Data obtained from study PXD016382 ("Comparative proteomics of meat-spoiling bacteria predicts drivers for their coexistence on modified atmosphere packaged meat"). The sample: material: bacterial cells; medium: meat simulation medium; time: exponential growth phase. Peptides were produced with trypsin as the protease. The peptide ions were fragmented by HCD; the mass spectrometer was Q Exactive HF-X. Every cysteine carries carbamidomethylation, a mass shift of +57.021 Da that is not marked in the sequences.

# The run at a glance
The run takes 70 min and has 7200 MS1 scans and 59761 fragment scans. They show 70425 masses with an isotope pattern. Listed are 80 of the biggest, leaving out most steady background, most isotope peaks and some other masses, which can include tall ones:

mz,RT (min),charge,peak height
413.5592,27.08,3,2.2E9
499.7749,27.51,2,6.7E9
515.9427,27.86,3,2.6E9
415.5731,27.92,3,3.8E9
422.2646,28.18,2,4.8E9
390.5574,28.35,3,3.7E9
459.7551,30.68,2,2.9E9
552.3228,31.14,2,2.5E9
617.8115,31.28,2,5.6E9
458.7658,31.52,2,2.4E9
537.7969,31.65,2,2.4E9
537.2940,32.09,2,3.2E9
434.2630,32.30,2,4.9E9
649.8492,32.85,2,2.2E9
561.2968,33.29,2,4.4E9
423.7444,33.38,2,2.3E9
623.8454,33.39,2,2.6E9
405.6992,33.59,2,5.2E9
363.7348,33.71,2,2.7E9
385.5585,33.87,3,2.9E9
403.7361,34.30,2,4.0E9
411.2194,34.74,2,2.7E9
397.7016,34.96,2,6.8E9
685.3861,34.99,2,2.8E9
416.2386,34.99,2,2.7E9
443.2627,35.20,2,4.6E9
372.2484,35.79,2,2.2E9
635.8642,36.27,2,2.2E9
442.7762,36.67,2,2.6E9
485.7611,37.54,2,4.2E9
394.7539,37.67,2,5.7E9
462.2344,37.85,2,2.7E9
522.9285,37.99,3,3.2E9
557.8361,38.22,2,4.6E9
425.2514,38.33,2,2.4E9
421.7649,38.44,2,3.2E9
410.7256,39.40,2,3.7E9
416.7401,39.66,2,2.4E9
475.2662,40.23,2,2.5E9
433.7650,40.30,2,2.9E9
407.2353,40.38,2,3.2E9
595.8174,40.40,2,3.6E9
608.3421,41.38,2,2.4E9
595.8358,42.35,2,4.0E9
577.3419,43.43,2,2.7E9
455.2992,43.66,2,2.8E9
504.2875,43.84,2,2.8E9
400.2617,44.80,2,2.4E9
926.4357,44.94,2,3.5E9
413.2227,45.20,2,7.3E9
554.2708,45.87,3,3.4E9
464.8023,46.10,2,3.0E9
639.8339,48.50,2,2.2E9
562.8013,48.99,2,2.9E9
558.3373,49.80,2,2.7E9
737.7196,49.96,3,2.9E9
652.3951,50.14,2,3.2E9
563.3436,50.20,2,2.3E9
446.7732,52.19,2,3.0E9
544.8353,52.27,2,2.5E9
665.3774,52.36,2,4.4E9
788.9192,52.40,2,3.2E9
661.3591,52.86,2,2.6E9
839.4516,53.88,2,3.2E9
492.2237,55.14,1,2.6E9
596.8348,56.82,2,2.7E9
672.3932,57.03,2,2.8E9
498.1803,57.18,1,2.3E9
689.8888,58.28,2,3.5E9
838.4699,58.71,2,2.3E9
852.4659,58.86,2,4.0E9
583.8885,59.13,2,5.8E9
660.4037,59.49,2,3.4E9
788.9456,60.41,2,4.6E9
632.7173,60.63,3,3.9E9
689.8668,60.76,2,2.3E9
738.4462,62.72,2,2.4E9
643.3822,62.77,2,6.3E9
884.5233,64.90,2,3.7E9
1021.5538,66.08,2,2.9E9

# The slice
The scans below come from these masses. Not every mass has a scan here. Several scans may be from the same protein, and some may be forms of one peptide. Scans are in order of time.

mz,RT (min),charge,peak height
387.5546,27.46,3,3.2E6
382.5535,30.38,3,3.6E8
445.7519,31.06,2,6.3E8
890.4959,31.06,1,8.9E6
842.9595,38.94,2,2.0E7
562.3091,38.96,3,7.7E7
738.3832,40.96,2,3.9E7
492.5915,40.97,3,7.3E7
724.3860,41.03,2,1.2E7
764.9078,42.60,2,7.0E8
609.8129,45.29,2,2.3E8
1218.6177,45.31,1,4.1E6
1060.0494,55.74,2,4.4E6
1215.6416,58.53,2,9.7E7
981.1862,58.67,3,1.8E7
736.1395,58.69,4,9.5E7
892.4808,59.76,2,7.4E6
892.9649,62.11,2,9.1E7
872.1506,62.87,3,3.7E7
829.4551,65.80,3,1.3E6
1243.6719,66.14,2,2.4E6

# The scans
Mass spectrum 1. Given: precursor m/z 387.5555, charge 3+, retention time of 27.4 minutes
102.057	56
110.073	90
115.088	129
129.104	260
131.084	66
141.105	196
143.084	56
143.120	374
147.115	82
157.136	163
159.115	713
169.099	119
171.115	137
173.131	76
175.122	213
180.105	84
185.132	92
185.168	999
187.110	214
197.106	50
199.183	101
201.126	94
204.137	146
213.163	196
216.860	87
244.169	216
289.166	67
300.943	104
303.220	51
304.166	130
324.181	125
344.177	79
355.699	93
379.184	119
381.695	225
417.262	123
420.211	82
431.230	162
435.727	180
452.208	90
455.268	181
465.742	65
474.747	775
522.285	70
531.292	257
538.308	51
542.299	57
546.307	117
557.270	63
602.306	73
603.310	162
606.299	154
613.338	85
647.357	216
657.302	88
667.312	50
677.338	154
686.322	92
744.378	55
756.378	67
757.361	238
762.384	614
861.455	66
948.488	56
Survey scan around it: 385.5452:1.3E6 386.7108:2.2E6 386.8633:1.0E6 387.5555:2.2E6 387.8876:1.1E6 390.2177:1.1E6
Candidate: VLSVDTEKNR
Estimated confidence: 0.90
Runners-up: none close
What each peak is:
a2 185.168
y8 2+ 474.747
internal SV-CO 159.115
y6 762.384
y9 2+ 531.292
y6 2+ 381.695
y5 647.357
internal SV 187.110
y1 175.122
b2 213.163
y7 2+ 431.230
y5 2+ 324.181
y3 417.262
internal SV-H2O 169.099
y4 546.307
internal LS 201.126
internal LS-CO 173.131
y9-H2O 2+ 522.285
y2 289.166
y7 861.455
y8-H2O 2+ 465.742
immonium E 102.057
y8 948.488
b7 744.378

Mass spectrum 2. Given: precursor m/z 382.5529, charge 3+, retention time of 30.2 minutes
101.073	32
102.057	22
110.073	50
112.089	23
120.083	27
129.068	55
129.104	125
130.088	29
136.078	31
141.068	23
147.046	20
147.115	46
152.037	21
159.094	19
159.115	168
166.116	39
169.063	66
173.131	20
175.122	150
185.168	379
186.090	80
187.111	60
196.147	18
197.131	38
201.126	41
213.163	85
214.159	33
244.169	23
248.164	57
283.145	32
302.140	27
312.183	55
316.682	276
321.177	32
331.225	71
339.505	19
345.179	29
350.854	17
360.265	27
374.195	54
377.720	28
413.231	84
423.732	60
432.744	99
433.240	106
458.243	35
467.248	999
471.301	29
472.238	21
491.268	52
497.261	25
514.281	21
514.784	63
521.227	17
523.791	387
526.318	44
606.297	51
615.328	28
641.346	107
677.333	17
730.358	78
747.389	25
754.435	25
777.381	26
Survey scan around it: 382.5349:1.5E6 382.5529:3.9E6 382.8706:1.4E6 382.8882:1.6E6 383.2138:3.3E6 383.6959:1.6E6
Candidate: VLSVDTAERR
Estimated confidence: 0.99
Runners-up: none close
What each peak is:
y8 2+ 467.248
y9 2+ 523.791
a2 185.168
y5 2+ 316.682
internal SV-CO 159.115
y1 175.122
b2 213.163
y6-NH3 730.358
y2 331.225
y9-H2O 2+ 514.784
y7 2+ 423.732
internal SV 187.111
y6 2+ 374.195
internal LS 201.126
y2 2+ 166.116
y8-H2O 2+ 458.243
y5-NH3 615.328
internal SVD 302.140
y6 747.389
immonium R-NH3 112.089
immonium E 102.057
y4-NH3 514.281
internal LS-CO 173.131
Apparently also in the isolation window: KITQADGWTK, charge 3, m/z 383.21; its peaks: y1 147.115, y2 248.164, b4 471.301, y4 491.268, y5 606.297, y6 677.333

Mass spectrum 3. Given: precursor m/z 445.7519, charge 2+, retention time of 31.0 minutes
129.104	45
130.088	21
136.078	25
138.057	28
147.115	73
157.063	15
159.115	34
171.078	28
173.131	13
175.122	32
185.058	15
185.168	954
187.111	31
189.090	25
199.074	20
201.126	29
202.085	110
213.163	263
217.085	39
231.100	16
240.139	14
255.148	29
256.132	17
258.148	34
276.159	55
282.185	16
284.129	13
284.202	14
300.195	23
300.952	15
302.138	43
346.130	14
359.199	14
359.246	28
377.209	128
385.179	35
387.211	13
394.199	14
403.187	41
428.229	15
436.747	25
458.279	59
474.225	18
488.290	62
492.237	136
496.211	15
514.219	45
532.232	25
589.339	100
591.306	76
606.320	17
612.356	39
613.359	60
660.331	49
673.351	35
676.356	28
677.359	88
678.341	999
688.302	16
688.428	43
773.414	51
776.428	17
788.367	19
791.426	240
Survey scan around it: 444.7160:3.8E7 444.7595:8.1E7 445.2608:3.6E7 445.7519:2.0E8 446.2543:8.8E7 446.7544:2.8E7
Relative to scan 1, the neutral mass is about 270.16 Da lighter. Shared peaks include that scan's b2. Moved by the same mass: scan 1's y4 to 276.159 (y2 here), y5 to 377.209 (y3 here), y6 to 492.237 (y4 here), y7 to 591.306 (y5 here), y8 to 678.341 (y6 here).
Candidate: VLSVDTEK
Estimated confidence: 0.99
Runners-up: none close
What each peak is:
y6 678.341
a2 185.168
b2 213.163
y7 791.426
y4 492.237
y3 377.209
y5 591.306
y1 147.115
y2 276.159
y7-H2O 773.414
y6-H2O 660.331
y1-H2O 129.104
internal SVD 302.138
internal SVDT 403.187
internal DT 217.085
internal SV-CO 159.115
y2-H2O 258.148
internal SV 187.111
internal LS 201.126
parent-H2O 2+ 436.747
internal DT-CO 189.090
b3 300.195
y1-NH3 130.088
internal DT-H2O 199.074
y4-H2O 474.225
b3-H2O 282.185
internal TE 231.100
internal DTE 346.130
y3-H2O 359.199
y7-H2O 2+ 387.211
internal SVD-H2O 284.129
internal LS-CO 173.131

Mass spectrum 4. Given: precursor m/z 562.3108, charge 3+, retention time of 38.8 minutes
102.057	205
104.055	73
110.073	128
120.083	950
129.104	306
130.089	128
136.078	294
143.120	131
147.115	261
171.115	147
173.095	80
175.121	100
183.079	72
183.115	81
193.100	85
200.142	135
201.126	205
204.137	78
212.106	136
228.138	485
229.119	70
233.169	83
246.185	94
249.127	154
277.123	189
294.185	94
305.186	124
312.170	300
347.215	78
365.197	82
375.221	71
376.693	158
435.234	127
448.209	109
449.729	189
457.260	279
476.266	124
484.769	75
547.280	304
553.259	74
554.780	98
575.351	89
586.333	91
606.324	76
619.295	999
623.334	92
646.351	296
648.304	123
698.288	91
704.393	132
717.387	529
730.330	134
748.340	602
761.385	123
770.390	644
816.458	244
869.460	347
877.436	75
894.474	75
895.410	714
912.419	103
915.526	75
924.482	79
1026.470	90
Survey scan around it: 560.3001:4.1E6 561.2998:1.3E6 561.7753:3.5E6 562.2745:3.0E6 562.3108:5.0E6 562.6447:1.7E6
Candidate: RVSNPSEVVAVGDEVK
Estimated confidence: 0.99
Runners-up: none close
What each peak is:
b2-NH3 2+ 120.083
b7 770.390
y7 717.387
internal AVG 228.138
b8 869.460
y1-H2O 129.104
y5 547.280
b6-H2O 2+ 312.170
y6 646.351
b4 457.260
y1 147.115
y8 816.458
immonium E 102.057
b7-H2O 2+ 376.693
y1-NH3 130.089
b8 2+ 435.234
b15-NH3 2+ 761.385
y2 246.185
b6-H2O 623.334
y12-NH3 2+ 606.324
y9 915.526
b9 2+ 484.769

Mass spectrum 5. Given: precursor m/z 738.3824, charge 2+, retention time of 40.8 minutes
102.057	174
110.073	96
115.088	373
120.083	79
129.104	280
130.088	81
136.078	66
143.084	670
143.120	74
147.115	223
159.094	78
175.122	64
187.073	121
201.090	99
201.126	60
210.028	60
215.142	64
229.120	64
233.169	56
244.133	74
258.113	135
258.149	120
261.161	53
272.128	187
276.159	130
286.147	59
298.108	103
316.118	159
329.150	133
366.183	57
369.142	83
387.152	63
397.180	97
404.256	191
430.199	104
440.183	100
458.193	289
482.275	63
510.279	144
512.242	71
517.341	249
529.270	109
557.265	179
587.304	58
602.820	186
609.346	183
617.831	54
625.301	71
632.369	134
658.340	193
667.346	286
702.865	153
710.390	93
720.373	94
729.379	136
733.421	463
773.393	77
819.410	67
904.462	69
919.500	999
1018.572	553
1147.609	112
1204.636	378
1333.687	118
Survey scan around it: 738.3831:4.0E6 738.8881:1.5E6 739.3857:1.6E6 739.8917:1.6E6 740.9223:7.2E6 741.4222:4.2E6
Candidate: AAEGEVWTDLKEK
Estimated confidence: 0.99
Runners-up: none close
What each peak is:
y7 919.500
b2 143.084
y8 1018.572
y6 733.421
y10 1204.636
a2 115.088
b5 458.193
y11 2+ 667.346
y1-H2O 129.104
y4 517.341
y1 147.115
y11-H2O 2+ 658.340
y3 404.256
b3 272.128
y10 2+ 602.820
b6 557.265
immonium E 102.057
internal EGE 316.118
y12 2+ 702.865
parent-H2O 2+ 729.379
internal AEG 258.113
y5 632.369
b4 329.150
y2 276.159
internal EG 187.073
y2-H2O 258.149
y11 1333.687
y9 1147.609
a6 529.270
a5 430.199
internal EGE-H2O 298.108
b5-H2O 440.183
internal AE 201.090
y1-NH3 130.088
immonium W 159.094
a3 244.133
internal EV 229.120
internal EV-CO 201.126

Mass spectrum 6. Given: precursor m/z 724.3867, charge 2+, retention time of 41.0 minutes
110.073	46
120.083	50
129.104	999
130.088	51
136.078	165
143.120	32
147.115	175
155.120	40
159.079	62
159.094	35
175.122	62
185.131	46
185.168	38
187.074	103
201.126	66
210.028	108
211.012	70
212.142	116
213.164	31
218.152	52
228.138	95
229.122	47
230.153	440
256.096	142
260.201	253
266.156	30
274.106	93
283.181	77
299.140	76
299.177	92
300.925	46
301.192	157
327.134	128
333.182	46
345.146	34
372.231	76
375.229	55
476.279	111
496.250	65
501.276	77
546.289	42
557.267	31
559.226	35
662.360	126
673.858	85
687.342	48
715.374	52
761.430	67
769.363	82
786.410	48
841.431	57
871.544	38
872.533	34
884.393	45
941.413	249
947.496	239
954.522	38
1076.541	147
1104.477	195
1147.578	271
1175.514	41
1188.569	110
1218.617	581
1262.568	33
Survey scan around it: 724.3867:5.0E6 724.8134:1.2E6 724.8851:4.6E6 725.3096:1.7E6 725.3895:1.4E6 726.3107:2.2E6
Candidate: TKAAEGEVWTDLK
Estimated confidence: 0.99
Runners-up: none close
What each peak is:
y1-H2O 129.104
y11 1218.617
b2 230.153
y10 1147.578
y2 260.201
y8 947.496
y1 147.115
b3 301.192
y9 1076.541
y5 662.360
b2-H2O 212.142
y4 476.279
b11 1188.569
y12 2+ 673.858
b5 501.276
b3-H2O 283.181
b4 372.231
y6 761.430
internal EV-CO 201.126
y3 375.229
parent-H2O 2+ 715.374
y1-NH3 130.088
b8 786.410
b7 687.342
internal EV 229.122
immonium W 159.094
Apparently also in the isolation window: ADSAYGDSWYDAK, charge 2, m/z 724.81; its peaks: b2 187.074, y2 218.152, b3 274.106, y3 333.182, b4 345.146, y4 496.250, y6 769.363, y7 884.393, y8 941.413, y9 1104.477, y10 1175.514

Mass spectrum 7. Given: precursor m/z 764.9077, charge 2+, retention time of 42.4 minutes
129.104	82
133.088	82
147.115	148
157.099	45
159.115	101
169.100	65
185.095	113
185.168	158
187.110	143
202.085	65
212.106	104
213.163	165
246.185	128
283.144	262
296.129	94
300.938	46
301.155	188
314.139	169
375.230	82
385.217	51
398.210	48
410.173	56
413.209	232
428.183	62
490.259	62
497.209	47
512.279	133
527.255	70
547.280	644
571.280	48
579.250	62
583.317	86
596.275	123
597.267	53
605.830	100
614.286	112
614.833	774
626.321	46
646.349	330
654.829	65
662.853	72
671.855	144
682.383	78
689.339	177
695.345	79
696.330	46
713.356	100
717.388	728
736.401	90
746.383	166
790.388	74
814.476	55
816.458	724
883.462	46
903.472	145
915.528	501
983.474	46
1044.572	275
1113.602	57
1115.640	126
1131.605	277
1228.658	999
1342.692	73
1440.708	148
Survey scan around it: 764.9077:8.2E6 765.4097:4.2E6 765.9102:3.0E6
Compared with scan 4, the neutral mass is about 156.11 Da lighter. The peaks in common include that scan's y1, y2, y5, y6, y7, y8 and y9. Moved by the same mass: scan 4's b4 to 301.155 (b3 here), b7 to 614.286 (b6 here), b8 to 713.356 (b7 here).
Candidate: VSNPSEVVAVGDEVK
Estimated confidence: 0.99
Runners-up: none close
What each peak is:
y12 1228.658
y12 2+ 614.833
y7 717.388
y8 816.458
y5 547.280
y9 915.528
y6 646.349
y11 1131.605
y10 1044.572
b3-H2O 283.144
internal PSEV 413.209
b3 301.155
internal PSE 314.139
y1 147.115
y13 2+ 671.855
b2 187.110
internal PSEVV 512.279
y2 246.185
b6-H2O 596.275
internal PS 185.095
b6 614.286
internal NP 212.106
a2 159.115
b7 713.356
y12-H2O 2+ 605.830
internal PSE-H2O 296.129
internal PSEVVA 583.317
y1-H2O 129.104
y3 375.230
b7-H2O 695.345
y13 1342.692
y13-H2O 2+ 662.853
b2-H2O 169.100
internal SN 202.085
y4 490.259
internal NPSE 428.183
y11-H2O 1113.602
b4 398.210
b7-NH3 696.330
b9 883.462
internal VG 157.099

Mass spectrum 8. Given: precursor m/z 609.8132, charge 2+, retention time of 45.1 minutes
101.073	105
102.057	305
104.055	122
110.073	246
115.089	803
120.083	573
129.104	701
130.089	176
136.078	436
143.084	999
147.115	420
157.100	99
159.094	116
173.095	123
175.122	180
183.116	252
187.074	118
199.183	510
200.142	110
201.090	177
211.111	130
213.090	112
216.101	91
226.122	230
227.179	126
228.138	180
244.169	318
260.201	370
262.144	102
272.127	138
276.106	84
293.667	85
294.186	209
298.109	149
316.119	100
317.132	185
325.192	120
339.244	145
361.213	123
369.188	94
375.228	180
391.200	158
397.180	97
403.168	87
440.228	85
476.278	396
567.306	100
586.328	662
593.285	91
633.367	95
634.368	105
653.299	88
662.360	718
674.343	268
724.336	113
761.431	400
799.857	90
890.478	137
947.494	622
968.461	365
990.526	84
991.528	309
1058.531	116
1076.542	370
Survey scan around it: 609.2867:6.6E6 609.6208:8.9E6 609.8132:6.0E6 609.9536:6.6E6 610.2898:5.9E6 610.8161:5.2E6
Against scan 6, this peptide measures about 229.15 Da lighter. The peaks in common include scan 6's y1, y2, y3, y4, y5, y6, y8 and y9. Shifted by that mass: scan 6's b4 to 143.084 (b2 here), b5 to 272.127 (b3 here).
Candidate: AAEGEVWTDLK
Estimated confidence: 0.99
Runners-up: none close
What each peak is:
b2 143.084
a2 115.089
y5 662.360
y1-H2O 129.104
y8 947.494
y1 147.115
y6 761.431
y4 476.278
y2 260.201
y9 1076.542
immonium E 102.057
y3 375.228
y1-NH3 130.089
internal EGE-H2O 298.109
b3 272.127
y7 890.478
immonium W 159.094
y9-H2O 1058.531
internal EGE 316.119
internal WTD 403.168
Apparently also in the isolation window: LNTNYDHPFAFDTDR, charge 3, m/z 609.29; its peaks: y1 175.122, b2 228.138, y3 391.200, y5 653.299, y6 724.336, y8 968.461

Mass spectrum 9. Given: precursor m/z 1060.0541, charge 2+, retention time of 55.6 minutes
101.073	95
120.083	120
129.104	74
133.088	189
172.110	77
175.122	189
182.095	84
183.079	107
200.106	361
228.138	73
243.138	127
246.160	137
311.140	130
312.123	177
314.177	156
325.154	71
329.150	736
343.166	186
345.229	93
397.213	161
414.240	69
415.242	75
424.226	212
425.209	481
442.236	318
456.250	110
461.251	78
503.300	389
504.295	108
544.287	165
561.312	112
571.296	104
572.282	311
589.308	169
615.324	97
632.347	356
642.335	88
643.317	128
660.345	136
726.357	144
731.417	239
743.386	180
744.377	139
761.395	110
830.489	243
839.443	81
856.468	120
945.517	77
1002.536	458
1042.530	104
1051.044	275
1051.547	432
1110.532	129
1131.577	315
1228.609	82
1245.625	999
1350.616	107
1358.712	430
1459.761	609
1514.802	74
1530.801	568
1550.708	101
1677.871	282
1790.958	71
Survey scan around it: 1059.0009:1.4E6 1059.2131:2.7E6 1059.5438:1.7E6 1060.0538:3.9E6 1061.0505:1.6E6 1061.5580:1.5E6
Candidate: QAELFATINEGDVVEGTVAR
Estimated confidence: 0.99
Runners-up: none close
What each peak is:
y12 1245.625
b3 329.150
y14 1459.761
y15 1530.801
b4-NH3 425.209
y10 1002.536
parent-NH3 2+ 1051.547
y13 1358.712
y5 503.300
b2 200.106
y6 632.347
b4 442.236
y11 1131.577
b5-NH3 572.282
y16 1677.871
parent-H2O 2+ 1051.044
y8 830.489
y7 731.417
b4-H2O 424.226
y1 175.122
b7-H2O 743.386
b3-NH3 312.123
b5 589.308
internal AEL 314.177
y2 246.160
b6 660.345
b3-H2O 311.140
b6-NH3 643.317
internal EL 243.138
b8-H2O 856.468
immonium F 120.083
a5 561.312
b7 761.395
b2-NH3 183.079
b5-H2O 571.296
y6-NH3 615.324
a1 101.073
y3 345.229
b6-H2O 642.335
b2-H2O 182.095
y12-NH3 1228.609
y16 2+ 839.443
y9 945.517
a2 172.110
internal IN 228.138
y17 1790.958
a4 414.240

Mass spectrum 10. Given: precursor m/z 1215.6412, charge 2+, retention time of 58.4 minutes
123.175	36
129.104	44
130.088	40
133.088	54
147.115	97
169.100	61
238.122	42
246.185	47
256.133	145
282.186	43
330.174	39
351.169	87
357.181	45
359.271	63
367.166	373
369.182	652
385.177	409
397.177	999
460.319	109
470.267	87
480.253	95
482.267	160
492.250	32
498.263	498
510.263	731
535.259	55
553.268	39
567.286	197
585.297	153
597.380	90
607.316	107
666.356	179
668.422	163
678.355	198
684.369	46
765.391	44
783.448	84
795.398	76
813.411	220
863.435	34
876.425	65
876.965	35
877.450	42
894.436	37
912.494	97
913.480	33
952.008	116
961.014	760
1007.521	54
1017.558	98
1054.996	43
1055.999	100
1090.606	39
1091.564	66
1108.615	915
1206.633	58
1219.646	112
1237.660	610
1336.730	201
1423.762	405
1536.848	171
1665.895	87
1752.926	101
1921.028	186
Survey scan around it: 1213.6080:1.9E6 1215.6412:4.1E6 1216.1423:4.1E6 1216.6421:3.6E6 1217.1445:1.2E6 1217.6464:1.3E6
Candidate: (pyro)-QDGLLPASELSVEPVEDAHTLVK
Estimated confidence: 0.99
Runners-up: none close
What each peak is:
b4 397.177
y10 1108.615
y18 2+ 961.014
b5 510.263
a4 369.182
y11 1237.660
internal PASEL 498.263
internal PASE 385.177
y13 1423.762
y12 1336.730
b7 678.355
y18 1921.028
y14 1536.848
y6 668.422
a5 482.267
internal PASELS 585.297
internal PAS 256.133
y18-H2O 2+ 952.008
y11-H2O 1219.646
y4 460.319
b6 607.316
y16 1752.926
y19 2+ 1017.558
y8 912.494
y1 147.115
y5 597.380
y15 1665.895
y7 783.448
b9-H2O 876.425
y3 359.271
internal PA 169.100
parent-H2O 2+ 1206.633
b10 1007.521
y2 246.185
y1-H2O 129.104
b8 765.391
internal LPA 282.186
internal PAS-H2O 238.122
y1-NH3 130.088
y10-H2O 1090.606
internal SEL 330.174
b9 894.436
y16 2+ 876.965
b5-H2O 492.250

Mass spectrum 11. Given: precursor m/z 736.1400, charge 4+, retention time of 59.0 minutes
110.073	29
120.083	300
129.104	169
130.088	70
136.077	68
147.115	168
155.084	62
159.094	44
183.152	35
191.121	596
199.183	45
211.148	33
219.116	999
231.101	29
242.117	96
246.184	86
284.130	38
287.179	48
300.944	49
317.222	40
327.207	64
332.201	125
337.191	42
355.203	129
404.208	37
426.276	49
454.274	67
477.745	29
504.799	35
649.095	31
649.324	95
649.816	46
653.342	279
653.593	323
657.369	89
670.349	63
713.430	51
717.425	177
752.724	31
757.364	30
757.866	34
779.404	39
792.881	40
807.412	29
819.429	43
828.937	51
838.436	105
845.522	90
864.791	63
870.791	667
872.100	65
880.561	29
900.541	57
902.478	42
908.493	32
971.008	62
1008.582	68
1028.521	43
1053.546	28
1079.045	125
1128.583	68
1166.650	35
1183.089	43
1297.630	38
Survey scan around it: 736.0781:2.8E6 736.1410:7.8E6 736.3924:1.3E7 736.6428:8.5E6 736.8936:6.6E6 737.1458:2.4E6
Candidate: AFIPGSLVTDHFVEDFSAYKGETLAVK
Estimated confidence: 0.99
Runners-up: none close
What each peak is:
b2 219.116
y24 3+ 870.791
a2 191.121
y24 4+ 13C 653.593
immonium F 120.083
y24 4+ 653.342
y7 717.425
y1-H2O 129.104
y1 147.115
internal IPGS 355.203
y19 2+ 1079.045
b3 332.201
y23 3+ 838.436
internal PGS 242.117
y8 845.522
y12 2+ 657.369
y2 246.184
y1-NH3 130.088
y20 2+ 1128.583
immonium Y 136.077
y9 1008.582
internal PGSLV 454.274
internal PG 155.084
y17 2+ 971.008
y15 2+ 828.937
y22 3+ 819.429
y18 2+ 1028.521
y16 2+ 902.478
y3 317.222
y14 2+ 779.404
internal IP-CO 183.152
y9 2+ 504.799
y11 1166.650
internal IP 211.148
y25 3+ 908.493
y20 3+ 752.724
immonium H 110.073
internal ET 231.101

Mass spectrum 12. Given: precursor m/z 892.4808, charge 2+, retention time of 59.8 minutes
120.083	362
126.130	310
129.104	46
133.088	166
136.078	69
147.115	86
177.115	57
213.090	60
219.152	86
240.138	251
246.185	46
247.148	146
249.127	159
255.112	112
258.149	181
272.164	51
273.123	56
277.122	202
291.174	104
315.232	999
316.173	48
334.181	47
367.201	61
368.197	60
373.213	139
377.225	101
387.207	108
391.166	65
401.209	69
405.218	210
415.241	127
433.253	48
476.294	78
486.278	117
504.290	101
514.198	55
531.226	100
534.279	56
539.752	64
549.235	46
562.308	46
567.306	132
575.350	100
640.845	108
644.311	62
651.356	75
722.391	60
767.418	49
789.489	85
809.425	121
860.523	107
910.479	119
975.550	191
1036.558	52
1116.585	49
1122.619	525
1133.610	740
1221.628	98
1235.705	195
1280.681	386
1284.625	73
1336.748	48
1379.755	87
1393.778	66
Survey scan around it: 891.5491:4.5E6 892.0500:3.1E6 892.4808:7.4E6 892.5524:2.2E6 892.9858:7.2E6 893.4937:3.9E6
Candidate: FENGTIFDATITEVVK
Estimated confidence: 0.90
Runners-up: none close
What each peak is:
y10 1122.619
immonium F 120.083
b2 277.122
y11 1235.705
y9 975.550
a2 249.127
internal NGT-H2O 255.112
y8 860.523
y5 575.350
b5-H2O 531.226
y1 147.115
y7 789.489
internal DATI 401.209
y13 1393.778
b3 391.166
b6-H2O 644.311
internal NGT 273.123
internal GTI 272.164
y12 1336.748
y1-H2O 129.104
y2 246.185
b5 549.235

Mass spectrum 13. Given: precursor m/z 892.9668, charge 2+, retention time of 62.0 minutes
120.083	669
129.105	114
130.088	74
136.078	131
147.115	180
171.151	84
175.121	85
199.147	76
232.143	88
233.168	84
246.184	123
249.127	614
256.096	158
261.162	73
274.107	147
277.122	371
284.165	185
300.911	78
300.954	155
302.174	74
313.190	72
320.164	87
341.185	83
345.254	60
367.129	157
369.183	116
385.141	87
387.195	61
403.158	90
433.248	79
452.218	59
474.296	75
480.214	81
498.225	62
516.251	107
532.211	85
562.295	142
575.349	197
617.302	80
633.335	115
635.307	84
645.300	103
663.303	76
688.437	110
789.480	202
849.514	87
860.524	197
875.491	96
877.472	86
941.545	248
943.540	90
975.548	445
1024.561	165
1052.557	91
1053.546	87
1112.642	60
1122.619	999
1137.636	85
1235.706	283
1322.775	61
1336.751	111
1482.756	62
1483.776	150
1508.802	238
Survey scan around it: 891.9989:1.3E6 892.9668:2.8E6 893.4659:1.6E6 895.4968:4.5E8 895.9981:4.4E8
Relative to scan 12, the neutral mass is about 0.97 Da heavier. Shared peaks include scan 12's y2, y5, y7, y8, y9, y10, y11 and y12.
Candidate: FEN(deam)GTIFDATITEVVK
Estimated confidence: 0.98
Runners-up: none close
What each peak is:
y10 1122.619
immonium F 120.083
a2 249.127
y9 975.548
b2 277.122
y11 1235.706
y14 1508.802
y7 789.480
y5 575.349
y8 860.524
y1 147.115
internal N(deam)GT-H2O 256.096
internal N(deam)GT 274.107
y2 246.184
y1-H2O 129.105
y12 1336.751
y6 688.437
b6-H2O 645.300
b5-H2O 532.211
internal VV-CO 171.151
internal IF-CO 233.168
a6 635.307
internal VV 199.147
b6 663.303
y4 474.296
y1-NH3 130.088
internal IF 261.162
internal N(deam)GTI 387.195
y3 345.254

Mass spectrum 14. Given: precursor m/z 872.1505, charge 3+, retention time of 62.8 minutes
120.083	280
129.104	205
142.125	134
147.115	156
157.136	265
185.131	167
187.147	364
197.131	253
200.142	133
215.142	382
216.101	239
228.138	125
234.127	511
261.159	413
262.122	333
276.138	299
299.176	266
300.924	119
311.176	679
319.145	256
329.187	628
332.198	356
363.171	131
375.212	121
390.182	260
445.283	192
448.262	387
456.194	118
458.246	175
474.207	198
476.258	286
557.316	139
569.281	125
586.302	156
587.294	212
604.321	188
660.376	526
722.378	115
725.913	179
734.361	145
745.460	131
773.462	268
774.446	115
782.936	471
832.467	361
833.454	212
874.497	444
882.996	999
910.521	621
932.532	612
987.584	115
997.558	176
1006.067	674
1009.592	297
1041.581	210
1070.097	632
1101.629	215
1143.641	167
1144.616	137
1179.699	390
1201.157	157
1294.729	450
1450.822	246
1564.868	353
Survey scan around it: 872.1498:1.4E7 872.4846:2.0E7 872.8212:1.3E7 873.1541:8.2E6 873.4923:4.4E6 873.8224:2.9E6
Candidate: LTNFGAFVTVNGVDGLVHISQLANK
Estimated confidence: 0.99
Runners-up: none close
What each peak is:
y17 2+ 882.996
b3-H2O 311.176
y19 2+ 1006.067
y21 2+ 1070.097
b3 329.187
y8 910.521
y18 2+ 932.532
y6 660.376
internal NF-CO 234.127
y15 2+ 782.936
y12 1294.729
y2 261.159
y11 1179.699
a4 448.262
b2 215.142
a2 187.147
y16 2+ 832.467
y3 332.198
y15 1564.868
internal NF 262.122
internal FGA 276.138
y9 1009.592
b4 476.258
immonium F 120.083
y7 773.462
internal LAN 299.176
internal LA-CO 157.136
internal NFGA 390.182
internal NFG 319.145
b2-H2O 197.131
y14 1450.822
internal TN 216.101
b6-NH3 587.294
y20 2+ 1041.581
y1-H2O 129.104
y4 445.283
b6 604.321
y14 2+ 725.913
y19-NH3 2+ 997.558
b4-H2O 458.246
y22 2+ 1143.641
internal LA 185.131
b6-H2O 586.302
y1 147.115
b7-NH3 734.361
internal TNF 363.171

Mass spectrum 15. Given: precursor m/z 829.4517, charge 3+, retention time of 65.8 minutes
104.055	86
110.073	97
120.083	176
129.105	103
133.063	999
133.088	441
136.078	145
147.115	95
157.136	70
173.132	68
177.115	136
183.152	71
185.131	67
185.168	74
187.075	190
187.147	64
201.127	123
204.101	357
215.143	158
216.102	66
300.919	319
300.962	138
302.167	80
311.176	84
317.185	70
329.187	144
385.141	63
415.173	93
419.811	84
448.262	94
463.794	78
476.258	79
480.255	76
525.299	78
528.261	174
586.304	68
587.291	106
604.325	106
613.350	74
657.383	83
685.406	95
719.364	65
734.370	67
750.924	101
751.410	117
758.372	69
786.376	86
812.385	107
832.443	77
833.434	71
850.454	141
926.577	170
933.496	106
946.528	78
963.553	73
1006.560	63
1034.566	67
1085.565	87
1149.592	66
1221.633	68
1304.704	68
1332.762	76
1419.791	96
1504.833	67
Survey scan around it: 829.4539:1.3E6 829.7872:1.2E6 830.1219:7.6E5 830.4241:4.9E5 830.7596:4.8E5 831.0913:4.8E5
Against scan 14, this peptide measures about 128.10 Da lighter. Shared peaks include scan 14's b2, b3, b4 and b6. Shifted by that mass: that scan's y2 to 133.063 (y1 here), y3 to 204.101 (y2 here), y4 to 317.185 (y3 here).
Candidate: LTNFGAFVTVNGVDGLVHISQLAN
Estimated confidence: 0.90
Runners-up: none close
What each peak is:
y1 133.063
y2 204.101
y2-NH3 187.075
immonium F 120.083
b2 215.143
b3 329.187
b8 850.454
internal VT 201.127
b6-NH3 587.291
b9-H2O 933.496
b6 604.325
immonium H 110.073
a4 448.262
b3-H2O 311.176
b4 476.258
b8-H2O 832.443
b8-NH3 833.434
internal LA-CO 157.136
y3 317.185
b12 1221.633
internal VT-CO 173.132
y13-H2O 1304.704
b6-H2O 586.304
y10-NH3 1034.566
internal LA 185.131
b7-NH3 734.370
internal TN 216.102
y11-NH3 1149.592
a2 187.147

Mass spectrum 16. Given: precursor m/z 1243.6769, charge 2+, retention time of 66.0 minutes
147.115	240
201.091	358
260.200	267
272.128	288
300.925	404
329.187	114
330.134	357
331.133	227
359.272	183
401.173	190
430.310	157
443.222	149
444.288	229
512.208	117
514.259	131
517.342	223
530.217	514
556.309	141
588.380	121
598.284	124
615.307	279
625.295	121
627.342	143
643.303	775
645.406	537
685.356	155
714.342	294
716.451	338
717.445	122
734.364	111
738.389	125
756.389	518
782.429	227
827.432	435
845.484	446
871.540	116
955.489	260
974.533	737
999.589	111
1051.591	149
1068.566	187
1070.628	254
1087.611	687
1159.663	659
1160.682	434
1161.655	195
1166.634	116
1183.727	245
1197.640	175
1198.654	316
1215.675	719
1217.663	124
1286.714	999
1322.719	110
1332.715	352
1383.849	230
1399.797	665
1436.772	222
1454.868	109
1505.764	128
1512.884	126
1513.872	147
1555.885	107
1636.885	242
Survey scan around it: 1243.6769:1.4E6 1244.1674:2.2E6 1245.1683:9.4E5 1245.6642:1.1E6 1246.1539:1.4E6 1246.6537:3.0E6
Compared with scan 14, this peptide measures about 128.09 Da lighter. The peaks in common include scan 14's b3. Moved by the same mass: scan 14's y8 to 782.429 (y7 here), y11 to 1051.591 (y10 here), y12 to 1166.634 (y11 here), y14 to 1322.719 (y13 here), y15 to 1436.772 (y14 here).
Candidate: LTNFGAFVTVNGVDGLVHISQLAN
Estimated confidence: 0.80
Runners-up: none close
What each peak is:
y16 1636.885
y7 782.429
y14 1436.772
y10 1051.591
y11 1166.634
b3 329.187
b7-NH3 734.364
y13 1322.719

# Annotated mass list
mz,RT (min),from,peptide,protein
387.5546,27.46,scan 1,VLSVDTEKNR,rpfA
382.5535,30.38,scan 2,VLSVDTAERR,rpfA
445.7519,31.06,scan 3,VLSVDTEK,rpfA
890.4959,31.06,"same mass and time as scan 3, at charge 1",VLSVDTEK,rpfA
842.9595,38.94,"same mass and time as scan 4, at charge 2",RVSNPSEVVAVGDEVK,rpfA
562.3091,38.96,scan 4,RVSNPSEVVAVGDEVK,rpfA
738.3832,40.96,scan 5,AAEGEVWTDLKEK,rpfA
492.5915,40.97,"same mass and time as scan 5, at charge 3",AAEGEVWTDLKEK,rpfA
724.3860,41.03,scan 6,TKAAEGEVWTDLK,rpfA
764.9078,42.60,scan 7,VSNPSEVVAVGDEVK,rpfA
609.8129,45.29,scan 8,AAEGEVWTDLK,rpfA
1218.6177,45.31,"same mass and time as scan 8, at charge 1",AAEGEVWTDLK,rpfA
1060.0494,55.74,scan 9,QAELFATINEGDVVEGTVAR,rpfA
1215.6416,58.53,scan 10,(pyro)-QDGLLPASELSVEPVEDAHTLVK,rpfA
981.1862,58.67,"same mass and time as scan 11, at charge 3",AFIPGSLVTDHFVEDFSAYKGETLAVK,rpfA
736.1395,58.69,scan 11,AFIPGSLVTDHFVEDFSAYKGETLAVK,rpfA
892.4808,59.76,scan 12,FENGTIFDATITEVVK,rpfA
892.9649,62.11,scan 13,FEN(deam)GTIFDATITEVVK,rpfA
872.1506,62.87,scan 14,LTNFGAFVTVNGVDGLVHISQLANK,rpfA
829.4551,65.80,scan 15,LTNFGAFVTVNGVDGLVHISQLAN,rpfA
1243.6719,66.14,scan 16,LTNFGAFVTVNGVDGLVHISQLAN (uncertain),"rpfA, if the peptide is right"

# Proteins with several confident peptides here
- Scans 1, 2, 3, 4, 5, 6, 7, 8, 9, 10, 11, 12, 13, 14 and 15: 14 peptides of 30S ribosomal protein S1 (rpfA, A0A1D2LUN4). These scans cover residues 40-62, 84-114, 125-151, 178-238, 241-250 and 327-336 of its 393 residues. Scan 16 may belong here too.